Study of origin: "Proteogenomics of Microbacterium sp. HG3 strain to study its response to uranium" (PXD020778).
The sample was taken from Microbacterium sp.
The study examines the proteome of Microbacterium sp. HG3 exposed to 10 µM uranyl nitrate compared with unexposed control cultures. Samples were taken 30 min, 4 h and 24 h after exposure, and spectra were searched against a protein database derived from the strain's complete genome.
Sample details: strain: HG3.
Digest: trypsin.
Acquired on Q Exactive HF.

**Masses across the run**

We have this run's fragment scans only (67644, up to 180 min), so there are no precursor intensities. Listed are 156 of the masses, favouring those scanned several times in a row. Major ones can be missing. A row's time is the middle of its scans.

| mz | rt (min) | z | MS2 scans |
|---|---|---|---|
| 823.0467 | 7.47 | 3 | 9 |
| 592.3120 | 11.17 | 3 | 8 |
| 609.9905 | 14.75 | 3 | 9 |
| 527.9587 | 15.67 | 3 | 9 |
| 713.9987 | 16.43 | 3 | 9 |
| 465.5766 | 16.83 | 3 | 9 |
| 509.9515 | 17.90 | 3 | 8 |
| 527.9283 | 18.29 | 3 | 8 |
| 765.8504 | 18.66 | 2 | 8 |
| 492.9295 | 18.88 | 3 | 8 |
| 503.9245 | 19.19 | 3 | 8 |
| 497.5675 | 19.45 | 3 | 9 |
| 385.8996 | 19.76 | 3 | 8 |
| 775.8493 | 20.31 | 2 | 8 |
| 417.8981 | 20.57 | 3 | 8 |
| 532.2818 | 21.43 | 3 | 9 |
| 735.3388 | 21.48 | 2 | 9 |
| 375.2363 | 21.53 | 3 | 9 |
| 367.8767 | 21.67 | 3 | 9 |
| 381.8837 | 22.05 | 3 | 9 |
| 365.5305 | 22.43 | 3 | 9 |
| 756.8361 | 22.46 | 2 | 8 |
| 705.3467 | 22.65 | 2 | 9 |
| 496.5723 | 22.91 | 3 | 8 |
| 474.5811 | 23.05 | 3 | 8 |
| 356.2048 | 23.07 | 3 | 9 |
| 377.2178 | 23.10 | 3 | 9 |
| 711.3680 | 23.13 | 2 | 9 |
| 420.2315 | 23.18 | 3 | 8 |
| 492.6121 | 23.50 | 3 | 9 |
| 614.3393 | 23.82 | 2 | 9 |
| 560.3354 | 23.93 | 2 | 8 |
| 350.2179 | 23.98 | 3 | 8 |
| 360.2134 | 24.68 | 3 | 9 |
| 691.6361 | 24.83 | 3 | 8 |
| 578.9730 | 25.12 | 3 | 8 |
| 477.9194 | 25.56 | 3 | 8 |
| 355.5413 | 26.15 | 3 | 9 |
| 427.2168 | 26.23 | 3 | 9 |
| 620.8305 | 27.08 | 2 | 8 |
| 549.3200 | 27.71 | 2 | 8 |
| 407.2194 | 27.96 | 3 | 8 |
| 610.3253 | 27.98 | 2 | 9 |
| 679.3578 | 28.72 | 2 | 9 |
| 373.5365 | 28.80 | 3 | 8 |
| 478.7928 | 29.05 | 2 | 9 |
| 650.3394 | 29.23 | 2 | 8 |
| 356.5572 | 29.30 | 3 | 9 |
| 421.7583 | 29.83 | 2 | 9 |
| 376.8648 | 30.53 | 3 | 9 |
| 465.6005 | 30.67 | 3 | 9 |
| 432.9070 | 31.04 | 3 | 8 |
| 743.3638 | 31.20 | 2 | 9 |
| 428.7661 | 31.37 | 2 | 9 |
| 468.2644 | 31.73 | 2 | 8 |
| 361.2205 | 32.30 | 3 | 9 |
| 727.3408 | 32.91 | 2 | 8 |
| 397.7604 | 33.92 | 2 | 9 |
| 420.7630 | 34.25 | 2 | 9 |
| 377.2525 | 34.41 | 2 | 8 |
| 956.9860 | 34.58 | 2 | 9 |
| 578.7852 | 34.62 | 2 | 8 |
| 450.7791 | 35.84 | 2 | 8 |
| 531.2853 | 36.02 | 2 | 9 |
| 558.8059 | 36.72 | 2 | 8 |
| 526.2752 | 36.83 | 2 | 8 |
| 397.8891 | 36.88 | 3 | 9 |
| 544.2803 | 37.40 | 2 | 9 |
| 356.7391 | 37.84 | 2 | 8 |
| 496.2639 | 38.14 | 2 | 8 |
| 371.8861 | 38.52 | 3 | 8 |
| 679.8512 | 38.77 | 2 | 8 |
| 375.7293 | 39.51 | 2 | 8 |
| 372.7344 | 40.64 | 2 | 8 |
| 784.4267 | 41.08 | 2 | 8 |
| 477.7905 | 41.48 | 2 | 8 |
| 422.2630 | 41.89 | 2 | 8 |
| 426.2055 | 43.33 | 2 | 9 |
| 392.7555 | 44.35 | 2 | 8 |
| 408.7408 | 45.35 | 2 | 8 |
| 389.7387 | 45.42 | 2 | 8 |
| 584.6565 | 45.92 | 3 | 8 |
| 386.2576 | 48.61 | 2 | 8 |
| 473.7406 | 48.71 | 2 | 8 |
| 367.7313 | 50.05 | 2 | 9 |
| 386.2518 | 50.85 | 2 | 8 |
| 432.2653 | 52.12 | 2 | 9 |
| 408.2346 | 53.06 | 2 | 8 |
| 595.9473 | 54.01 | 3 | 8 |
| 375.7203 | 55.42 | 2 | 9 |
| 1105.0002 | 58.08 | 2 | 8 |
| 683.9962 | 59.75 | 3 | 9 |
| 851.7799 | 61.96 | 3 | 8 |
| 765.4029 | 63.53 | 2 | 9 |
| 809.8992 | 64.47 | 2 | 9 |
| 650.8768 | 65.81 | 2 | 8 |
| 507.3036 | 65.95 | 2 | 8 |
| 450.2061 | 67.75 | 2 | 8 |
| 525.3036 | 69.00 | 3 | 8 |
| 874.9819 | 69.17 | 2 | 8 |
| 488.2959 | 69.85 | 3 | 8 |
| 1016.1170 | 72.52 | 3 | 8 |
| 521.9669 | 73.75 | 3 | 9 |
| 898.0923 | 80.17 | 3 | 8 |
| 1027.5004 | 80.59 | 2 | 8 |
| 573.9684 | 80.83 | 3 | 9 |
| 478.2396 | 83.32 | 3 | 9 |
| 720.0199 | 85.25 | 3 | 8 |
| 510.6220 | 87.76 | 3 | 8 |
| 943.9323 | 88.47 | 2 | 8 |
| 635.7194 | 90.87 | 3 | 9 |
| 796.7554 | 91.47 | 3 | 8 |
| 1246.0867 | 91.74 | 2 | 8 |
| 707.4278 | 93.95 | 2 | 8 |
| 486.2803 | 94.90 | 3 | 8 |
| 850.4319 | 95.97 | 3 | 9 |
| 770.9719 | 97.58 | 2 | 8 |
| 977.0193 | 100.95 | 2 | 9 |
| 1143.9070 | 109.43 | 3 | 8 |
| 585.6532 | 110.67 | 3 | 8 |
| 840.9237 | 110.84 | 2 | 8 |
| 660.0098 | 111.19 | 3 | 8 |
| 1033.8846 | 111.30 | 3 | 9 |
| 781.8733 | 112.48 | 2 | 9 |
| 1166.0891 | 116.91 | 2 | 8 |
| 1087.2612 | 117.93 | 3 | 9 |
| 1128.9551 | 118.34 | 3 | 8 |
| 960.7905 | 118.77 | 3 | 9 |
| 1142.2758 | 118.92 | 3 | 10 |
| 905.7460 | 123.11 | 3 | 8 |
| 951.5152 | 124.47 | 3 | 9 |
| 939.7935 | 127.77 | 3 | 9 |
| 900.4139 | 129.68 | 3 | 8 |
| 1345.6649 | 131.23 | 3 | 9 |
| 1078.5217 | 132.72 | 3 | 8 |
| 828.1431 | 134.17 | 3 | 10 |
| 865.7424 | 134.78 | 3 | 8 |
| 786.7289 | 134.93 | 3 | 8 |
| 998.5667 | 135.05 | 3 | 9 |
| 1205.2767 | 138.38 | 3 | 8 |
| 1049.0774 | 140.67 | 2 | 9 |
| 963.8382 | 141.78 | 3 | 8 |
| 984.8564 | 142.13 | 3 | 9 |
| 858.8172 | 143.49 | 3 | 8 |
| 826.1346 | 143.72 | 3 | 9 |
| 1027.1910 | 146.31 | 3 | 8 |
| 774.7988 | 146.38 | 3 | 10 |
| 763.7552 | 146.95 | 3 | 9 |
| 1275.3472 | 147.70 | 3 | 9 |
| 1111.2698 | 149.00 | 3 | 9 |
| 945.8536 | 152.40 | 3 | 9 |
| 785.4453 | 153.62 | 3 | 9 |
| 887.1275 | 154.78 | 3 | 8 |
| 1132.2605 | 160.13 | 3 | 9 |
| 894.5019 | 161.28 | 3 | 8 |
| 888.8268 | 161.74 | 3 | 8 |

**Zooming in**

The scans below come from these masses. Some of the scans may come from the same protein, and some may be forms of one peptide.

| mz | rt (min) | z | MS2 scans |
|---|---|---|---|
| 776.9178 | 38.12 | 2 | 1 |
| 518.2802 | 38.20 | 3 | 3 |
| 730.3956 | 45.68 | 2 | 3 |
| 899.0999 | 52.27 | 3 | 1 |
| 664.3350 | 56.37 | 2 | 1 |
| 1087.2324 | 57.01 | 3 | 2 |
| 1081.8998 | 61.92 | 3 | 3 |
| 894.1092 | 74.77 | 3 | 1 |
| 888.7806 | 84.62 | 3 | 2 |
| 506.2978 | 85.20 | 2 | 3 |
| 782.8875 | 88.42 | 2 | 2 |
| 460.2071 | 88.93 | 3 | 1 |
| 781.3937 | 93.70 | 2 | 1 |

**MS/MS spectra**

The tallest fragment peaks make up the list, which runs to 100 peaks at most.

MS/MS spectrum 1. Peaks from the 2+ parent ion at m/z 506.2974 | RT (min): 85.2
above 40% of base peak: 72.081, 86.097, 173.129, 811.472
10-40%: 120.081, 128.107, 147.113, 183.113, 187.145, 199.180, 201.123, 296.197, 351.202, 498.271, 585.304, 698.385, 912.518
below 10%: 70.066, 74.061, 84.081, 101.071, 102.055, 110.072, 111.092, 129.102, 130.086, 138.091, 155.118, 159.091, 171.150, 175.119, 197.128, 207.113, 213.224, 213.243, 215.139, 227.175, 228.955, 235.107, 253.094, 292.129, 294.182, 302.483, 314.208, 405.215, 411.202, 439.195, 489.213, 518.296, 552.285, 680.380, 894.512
Leading candidate: VTLLSFGFK
Probability correct: 0.99
Other possibilities: none in contention
Marked peaks:
72.081	imm(V)
74.061	imm(T)
84.081	imm(K-NH3)
86.097	imm(L/I)
120.081	imm(F)
129.102	y1-H2O
130.086	y1-NH3
147.113	y1
173.129	a2
183.113	b2-H2O
187.145	int(TL-CO)
197.128	int(TL-H2O)
199.180	int(LL-CO)
201.123	b2
207.113	int(SF-CO)
215.139	int(TL)
227.175	int(LL)
235.107	int(SF)
292.129	int(SFG)
294.182	y2
296.197	b3-H2O
314.208	b3
351.202	y3
405.215	int(LSFG)
439.195	int(SFGF)
498.271	y4
585.304	y5
680.380	y6-H2O
698.385	y6
811.472	y7
894.512	y8-H2O
912.518	y8

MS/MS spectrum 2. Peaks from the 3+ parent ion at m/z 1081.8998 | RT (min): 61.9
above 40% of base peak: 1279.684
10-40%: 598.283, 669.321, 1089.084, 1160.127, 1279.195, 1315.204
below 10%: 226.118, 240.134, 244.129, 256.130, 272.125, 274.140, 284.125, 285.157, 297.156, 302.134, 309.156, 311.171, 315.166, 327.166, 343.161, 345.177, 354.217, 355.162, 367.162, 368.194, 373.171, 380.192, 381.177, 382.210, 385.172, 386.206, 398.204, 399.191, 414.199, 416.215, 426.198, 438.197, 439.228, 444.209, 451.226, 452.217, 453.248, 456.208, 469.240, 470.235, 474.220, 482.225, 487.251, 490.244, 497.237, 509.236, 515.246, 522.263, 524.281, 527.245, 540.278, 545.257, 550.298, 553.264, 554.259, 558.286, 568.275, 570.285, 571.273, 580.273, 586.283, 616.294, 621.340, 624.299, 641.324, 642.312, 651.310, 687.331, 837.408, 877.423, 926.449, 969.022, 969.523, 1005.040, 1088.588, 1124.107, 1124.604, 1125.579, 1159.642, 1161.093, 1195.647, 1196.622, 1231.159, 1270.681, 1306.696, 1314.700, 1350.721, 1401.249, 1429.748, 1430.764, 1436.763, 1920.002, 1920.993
Leading candidate: AAETATAAPAAAAPAAPAPLEVSPLRGTTQPMSR
Probability correct: 0.90
Other possibilities: none in contention
Marked peaks:
240.134	int(AAP)
244.129	a3
256.130	int(TAT-H2O)
272.125	b3
274.140	int(TAT)
284.125	int(AET-H2O)
285.157	int(AAAA)
302.134	int(AET)
309.156	int(TQP-H2O)
311.171	int(AAPA)
315.166	int(ATAA)
327.166	int(TQP)
345.177	a4
355.162	b4-H2O
373.171	b4
382.210	int(PAAAA)
416.215	a5
426.198	b5-H2O
444.209	b5
490.244	y4
527.245	b6-H2O
545.257	b6
598.283	b7-H2O
616.294	b7
669.321	b8-H2O
687.331	b8
837.408	b10-H2O
877.423	y8
926.449	b11
969.022	y18 2+
969.523	y18 2+ iso1
1088.588	y21 2+
1124.107	y22 2+
1124.604	y22 2+ iso1
1270.681	y26-NH3 2+
1279.195	y26 2+
1314.700	y27 2+
1429.748	y13
1920.002	y18-NH3
1920.993	y18-NH3 iso1

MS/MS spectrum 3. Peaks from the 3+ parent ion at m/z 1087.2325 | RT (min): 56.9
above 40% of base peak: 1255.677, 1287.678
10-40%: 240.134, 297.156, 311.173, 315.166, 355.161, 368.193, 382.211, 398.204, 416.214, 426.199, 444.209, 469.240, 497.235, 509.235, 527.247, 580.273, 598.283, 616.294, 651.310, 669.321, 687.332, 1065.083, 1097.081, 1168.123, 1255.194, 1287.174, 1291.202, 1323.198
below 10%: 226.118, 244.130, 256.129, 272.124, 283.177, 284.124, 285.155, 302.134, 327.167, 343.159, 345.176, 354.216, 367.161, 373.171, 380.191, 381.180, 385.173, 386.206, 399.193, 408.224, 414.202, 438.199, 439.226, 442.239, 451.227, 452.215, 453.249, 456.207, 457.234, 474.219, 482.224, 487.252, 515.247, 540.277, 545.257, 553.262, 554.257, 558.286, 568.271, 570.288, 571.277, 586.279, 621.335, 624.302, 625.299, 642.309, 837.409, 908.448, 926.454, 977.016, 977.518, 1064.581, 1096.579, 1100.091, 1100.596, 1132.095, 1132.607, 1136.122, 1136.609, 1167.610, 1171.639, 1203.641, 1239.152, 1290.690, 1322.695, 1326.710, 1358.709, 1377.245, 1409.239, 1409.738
Against scan 2, the neutral mass is about 16.00 Da heavier. The peaks in common include that scan's b3, b4, b5, b6, b7, b8 and b11. Shifted by that mass, divided by the ion's charge: scan 2's y18 2+ to 977.016, y21 2+ to 1096.579, y22 2+ to 1132.095, y26 2+ to 1287.174, y27 2+ to 1322.695.
Leading candidate: AAETATAAPAAAAPAAPAPLEVSPLRGTTQPM(ox)SR
Probability correct: 0.90
Other possibilities: none in contention
Marked peaks:
240.134	int(AAP)
244.130	a3
272.124	b3
284.124	int(AET-H2O)
285.155	int(AAAA)
302.134	int(AET)
311.173	int(AAPA)
315.166	int(ATAA)
327.167	int(TQP)
345.176	a4
355.161	b4-H2O
373.171	b4
382.211	int(PAAAA)
408.224	int(PAAPA)
416.214	a5
426.199	b5-H2O
442.239	y4-CH4SO
444.209	b5
527.247	b6-H2O
545.257	b6
598.283	b7-H2O
616.294	b7
669.321	b8-H2O
687.332	b8
837.409	b10-H2O
908.448	b11-H2O
926.454	b11
977.016	y18 2+
977.518	y18 2+ iso1
1064.581	y21-CH4SO 2+
1065.083	y21-CH4SO 2+ iso1
1096.579	y21 2+
1100.091	y22-CH4SO 2+
1100.596	y22-CH4SO 2+ iso1
1132.095	y22 2+
1167.610	y23 2+
1203.641	b27-H2O 2+
1287.174	y26 2+
1322.695	y27 2+

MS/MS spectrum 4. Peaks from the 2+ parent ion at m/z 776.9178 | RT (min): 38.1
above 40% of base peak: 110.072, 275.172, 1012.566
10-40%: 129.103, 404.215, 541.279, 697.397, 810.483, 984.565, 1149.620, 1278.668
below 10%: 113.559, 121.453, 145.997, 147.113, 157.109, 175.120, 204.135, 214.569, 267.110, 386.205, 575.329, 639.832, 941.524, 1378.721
Leading candidate: RGQLIEIMAHEAGK
Probability correct: 0.99
Other possibilities: none in contention
Marked peaks:
110.072	imm(H)
129.103	y1-H2O
147.113	y1
204.135	y2
267.110	int(HE)
275.172	y3
386.205	y4-H2O
404.215	y4
541.279	y5
639.832	b11 2+
697.397	b6
810.483	b7
941.524	b8
984.565	a9
1012.566	b9
1149.620	b10
1278.668	b11
1378.721	y13-H2O

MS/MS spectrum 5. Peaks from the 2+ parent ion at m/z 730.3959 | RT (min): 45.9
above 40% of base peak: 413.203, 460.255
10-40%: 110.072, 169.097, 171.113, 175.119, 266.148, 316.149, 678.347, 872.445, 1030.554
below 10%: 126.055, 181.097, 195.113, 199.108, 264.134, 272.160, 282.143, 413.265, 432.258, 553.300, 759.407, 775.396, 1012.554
Leading candidate: unknown

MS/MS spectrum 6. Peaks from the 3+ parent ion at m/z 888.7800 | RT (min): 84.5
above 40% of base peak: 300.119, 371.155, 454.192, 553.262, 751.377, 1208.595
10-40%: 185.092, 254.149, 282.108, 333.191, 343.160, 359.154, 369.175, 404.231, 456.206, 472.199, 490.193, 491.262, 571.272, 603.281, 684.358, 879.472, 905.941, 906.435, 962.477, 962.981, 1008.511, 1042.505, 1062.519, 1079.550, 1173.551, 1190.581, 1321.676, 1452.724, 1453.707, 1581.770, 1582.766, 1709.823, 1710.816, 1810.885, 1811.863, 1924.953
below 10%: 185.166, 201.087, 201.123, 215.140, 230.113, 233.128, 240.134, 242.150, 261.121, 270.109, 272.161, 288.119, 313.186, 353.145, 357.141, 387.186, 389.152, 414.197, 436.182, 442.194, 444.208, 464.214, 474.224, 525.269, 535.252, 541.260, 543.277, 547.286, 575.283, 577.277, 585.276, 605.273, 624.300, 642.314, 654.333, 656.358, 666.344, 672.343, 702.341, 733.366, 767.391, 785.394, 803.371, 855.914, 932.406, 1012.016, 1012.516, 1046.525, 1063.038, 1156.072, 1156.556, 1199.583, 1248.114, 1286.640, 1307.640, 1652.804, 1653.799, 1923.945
Leading candidate: VAPSDATVITGAEMIEAEKPYSAWK
Probability correct: 0.99
Other possibilities: none in contention
Marked peaks:
230.113	int(TGA)
254.149	int(ATV-H2O)
270.109	int(DAT-H2O)
272.161	int(ATV)
282.108	int(PSD-H2O)
288.119	int(DAT)
300.119	int(PSD)
333.191	y2
359.154	int(TGAE)
371.155	int(APSD)
387.186	int(DATV)
389.152	int(GAEM)
404.231	y3
491.262	y4
541.260	b6
571.272	int(PSDATV)
605.273	int(PYSAW)
624.300	b7-H2O
642.314	b7
654.333	y5
733.366	y6-H2O
751.377	y6
879.472	y7
905.941	y16 2+
906.435	y16 2+ iso1
962.477	y17 2+
962.981	y17 2+ iso1
1008.511	y8
1012.016	y18 2+
1012.516	b11
1062.519	y19 2+
1079.550	y9
1190.581	y10-H2O
1208.595	y10
1321.676	y11
1452.724	y12
1581.770	y13
1582.766	y13 iso1
1652.804	y14
1709.823	y15
1710.816	y15 iso1
1810.885	y16
1923.945	y17

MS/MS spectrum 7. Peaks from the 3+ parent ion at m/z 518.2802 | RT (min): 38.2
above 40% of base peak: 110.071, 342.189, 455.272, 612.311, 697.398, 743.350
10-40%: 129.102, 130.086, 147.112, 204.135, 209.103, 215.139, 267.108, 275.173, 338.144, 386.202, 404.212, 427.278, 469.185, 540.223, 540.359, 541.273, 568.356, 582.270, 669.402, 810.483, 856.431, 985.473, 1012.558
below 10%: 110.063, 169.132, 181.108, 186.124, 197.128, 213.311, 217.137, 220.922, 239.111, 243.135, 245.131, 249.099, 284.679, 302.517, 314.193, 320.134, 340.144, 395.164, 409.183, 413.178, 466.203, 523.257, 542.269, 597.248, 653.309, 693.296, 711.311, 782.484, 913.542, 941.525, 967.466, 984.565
Same neutral mass as scan 4, in a different charge state and at about the same time. The peaks in common include scan 4's b7, b8, b9, y1, y2, y3, y4 and y5.
Leading candidate: RGQLIEIMAHEAGK
Probability correct: 0.99
Other possibilities: none in contention
Marked peaks:
110.071	imm(H)
129.102	y1-H2O
130.086	y1-NH3
147.112	y1
181.108	int(AH-CO)
186.124	y2-H2O
204.135	y2
209.103	int(AH)
215.139	int(IE-CO)
217.137	int(IM-CO)
243.135	int(IE)
245.131	int(IM)
249.099	int(HE-H2O)
267.108	int(HE)
275.173	y3
284.679	b5 2+
314.193	a3
320.134	int(AHE-H2O)
338.144	int(AHE)
340.144	int(MAH)
342.189	b3
386.202	y4-H2O
395.164	int(HEAG)
404.212	y4
409.183	int(AHEA)
427.278	a4
455.272	b4
469.185	int(MAHE)
523.257	y5-H2O
540.359	a5
541.273	y5
568.356	b5
612.311	y6
669.402	a6
697.398	b6
743.350	y7
782.484	a7
810.483	b7
856.431	y8
941.525	b8
967.466	y9-H2O
984.565	a9
985.473	y9
1012.558	b9

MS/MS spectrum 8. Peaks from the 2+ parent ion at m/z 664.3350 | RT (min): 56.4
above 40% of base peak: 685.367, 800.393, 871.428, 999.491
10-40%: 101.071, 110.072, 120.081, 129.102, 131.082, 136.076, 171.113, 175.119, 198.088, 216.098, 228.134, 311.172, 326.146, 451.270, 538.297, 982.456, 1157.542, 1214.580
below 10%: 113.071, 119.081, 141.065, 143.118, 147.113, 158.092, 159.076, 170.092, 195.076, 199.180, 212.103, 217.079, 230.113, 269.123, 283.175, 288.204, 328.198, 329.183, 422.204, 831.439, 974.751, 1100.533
Leading candidate: LGGTQADFSYLR
Probability correct: 0.99
Other possibilities: none in contention
Marked peaks:
101.071	imm(Q)
120.081	imm(F)
131.082	int(GT-CO)
136.076	imm(Y)
141.065	int(GT-H2O)
143.118	a2
158.092	y1-NH3
159.076	int(GT)
171.113	b2
175.119	y1
198.088	int(GGT-H2O)
212.103	int(TQ-H2O)
216.098	int(GGT)
228.134	b3
230.113	int(TQ)
288.204	y2
311.172	b4-H2O
329.183	b4
451.270	y3
538.297	y4
685.367	y5
800.393	y6
871.428	y7
982.456	y8-NH3
999.491	y8
1100.533	y9
1157.542	y10
1214.580	y11

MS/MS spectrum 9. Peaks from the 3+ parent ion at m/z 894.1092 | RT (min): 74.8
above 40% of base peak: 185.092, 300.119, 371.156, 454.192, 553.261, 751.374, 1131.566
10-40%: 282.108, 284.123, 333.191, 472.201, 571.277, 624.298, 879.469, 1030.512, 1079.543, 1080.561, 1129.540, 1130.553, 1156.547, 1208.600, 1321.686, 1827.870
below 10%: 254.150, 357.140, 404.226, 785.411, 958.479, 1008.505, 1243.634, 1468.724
Compared with scan 6, the neutral mass is about 15.99 Da heavier. Shared peaks include scan 6's y2, y3, y6, y7, y8, y9, y10 and y11. Shifted by that mass: that scan's y12 to 1468.724.
Leading candidate: VAPSDATVITGAEM(ox)IEAEKPYSAWK
Probability correct: 0.90
Other possibilities: none in contention
Marked peaks:
282.108	int(PSD-H2O)
300.119	int(PSD)
333.191	y2
371.156	int(APSD)
404.226	y3
472.201	int(PSDAT)
624.298	b7-H2O
751.374	y6
879.469	y7
1008.505	y8
1079.543	y9
1130.553	b22-NH3 2+
1208.600	y10
1321.686	y11
1468.724	y12

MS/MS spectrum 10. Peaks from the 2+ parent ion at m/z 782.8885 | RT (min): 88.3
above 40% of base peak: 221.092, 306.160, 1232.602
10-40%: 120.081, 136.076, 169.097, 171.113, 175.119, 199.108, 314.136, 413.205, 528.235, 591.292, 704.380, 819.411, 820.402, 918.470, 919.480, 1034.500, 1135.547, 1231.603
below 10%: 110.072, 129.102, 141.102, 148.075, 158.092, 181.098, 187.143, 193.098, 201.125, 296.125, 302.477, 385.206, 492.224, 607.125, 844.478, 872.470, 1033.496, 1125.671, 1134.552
Leading candidate: YGLPTDVDIVADMR
Probability correct: 0.85
Other possibilities: YGLPTDVDLVADMR 0.10
Marked peaks under the best match:
136.076	imm(Y)
158.092	y1-NH3
171.113	int(GL)
175.119	y1
181.098	int(PT-H2O)
193.098	a2
199.108	int(PT)
221.092	b2
296.125	int(PTD-H2O)
306.160	y2
314.136	int(PTD)
413.205	int(PTDV)
492.224	y4
591.292	y5
704.380	y6
819.411	y7
918.470	y8
1033.496	y9
1134.552	y10
1231.603	y11

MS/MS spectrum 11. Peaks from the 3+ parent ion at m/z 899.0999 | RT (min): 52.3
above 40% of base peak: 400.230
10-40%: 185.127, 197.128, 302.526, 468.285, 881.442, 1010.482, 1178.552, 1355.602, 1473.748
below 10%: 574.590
Leading candidate: RLEEELARLDDETDEPPATDQRP
Probability correct: 0.60
Other possibilities: none in contention
Marked peaks:
185.127	int(LA)
400.230	y3
881.442	y8
1010.482	y9
1355.602	y12

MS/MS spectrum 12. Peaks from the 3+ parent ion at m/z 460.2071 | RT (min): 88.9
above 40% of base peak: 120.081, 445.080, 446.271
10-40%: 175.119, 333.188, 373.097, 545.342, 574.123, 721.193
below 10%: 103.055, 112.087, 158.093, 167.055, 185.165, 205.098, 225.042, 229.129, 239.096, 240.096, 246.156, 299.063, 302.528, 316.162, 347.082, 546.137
Leading candidate: MNGDARTGENSAR
Probability correct: 0.40
Other possibilities: none in contention
Marked peaks:
112.087	imm(R-NH3)
158.093	y1-NH3
175.119	y1
229.129	y2-NH3
246.156	y2
316.162	y3-NH3
333.188	y3

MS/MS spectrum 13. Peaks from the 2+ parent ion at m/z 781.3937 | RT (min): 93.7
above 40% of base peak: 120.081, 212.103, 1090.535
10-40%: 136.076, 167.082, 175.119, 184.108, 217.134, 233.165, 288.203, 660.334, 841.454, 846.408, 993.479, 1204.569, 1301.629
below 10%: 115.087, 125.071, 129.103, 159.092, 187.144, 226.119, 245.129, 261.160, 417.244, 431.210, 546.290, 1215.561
Leading candidate: FLPNPFWNEELR
Probability correct: 0.99
Other possibilities: none in contention
Marked peaks:
120.081	imm(F)
159.092	imm(W)
175.119	y1
184.108	int(PN-CO)
212.103	int(PN)
217.134	int(PF-CO)
233.165	a2
245.129	int(PF)
261.160	b2
288.203	y2
417.244	y3
431.210	int(PFW)
546.290	y4
660.334	y5
846.408	y6
993.479	y7
1090.535	y8
1204.569	y9
1301.629	y10

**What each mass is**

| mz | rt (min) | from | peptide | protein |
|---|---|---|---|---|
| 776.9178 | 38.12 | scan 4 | RGQLIEIMAHEAGK | - |
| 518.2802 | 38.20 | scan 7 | RGQLIEIMAHEAGK | - |
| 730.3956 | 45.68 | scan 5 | not assigned | - |
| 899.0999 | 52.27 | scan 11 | RLEEELARLDDETDEPPATDQRP (uncertain) | - |
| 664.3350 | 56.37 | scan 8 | LGGTQADFSYLR | - |
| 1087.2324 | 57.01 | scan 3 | AAETATAAPAAAAPAAPAPLEVSPLRGTTQPM(ox)SR | - |
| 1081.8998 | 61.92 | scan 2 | AAETATAAPAAAAPAAPAPLEVSPLRGTTQPMSR | - |
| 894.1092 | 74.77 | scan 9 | VAPSDATVITGAEM(ox)IEAEKPYSAWK | - |
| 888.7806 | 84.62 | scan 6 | VAPSDATVITGAEMIEAEKPYSAWK | - |
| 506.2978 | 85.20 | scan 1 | VTLLSFGFK | rapZ |
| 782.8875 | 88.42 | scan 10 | YGLPTDVDIVADMR | rapZ |
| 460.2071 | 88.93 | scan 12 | MNGDARTGENSAR (only a guess) | - |
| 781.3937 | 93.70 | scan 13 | FLPNPFWNEELR | rapZ |

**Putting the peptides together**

- Scans 1, 10 and 13: 3 peptides of RNase adapter RapZ (rapZ, A0AAD4A0E1, Microbacterium maritypicum). These scans cover residues 169-203 of its 290 residues.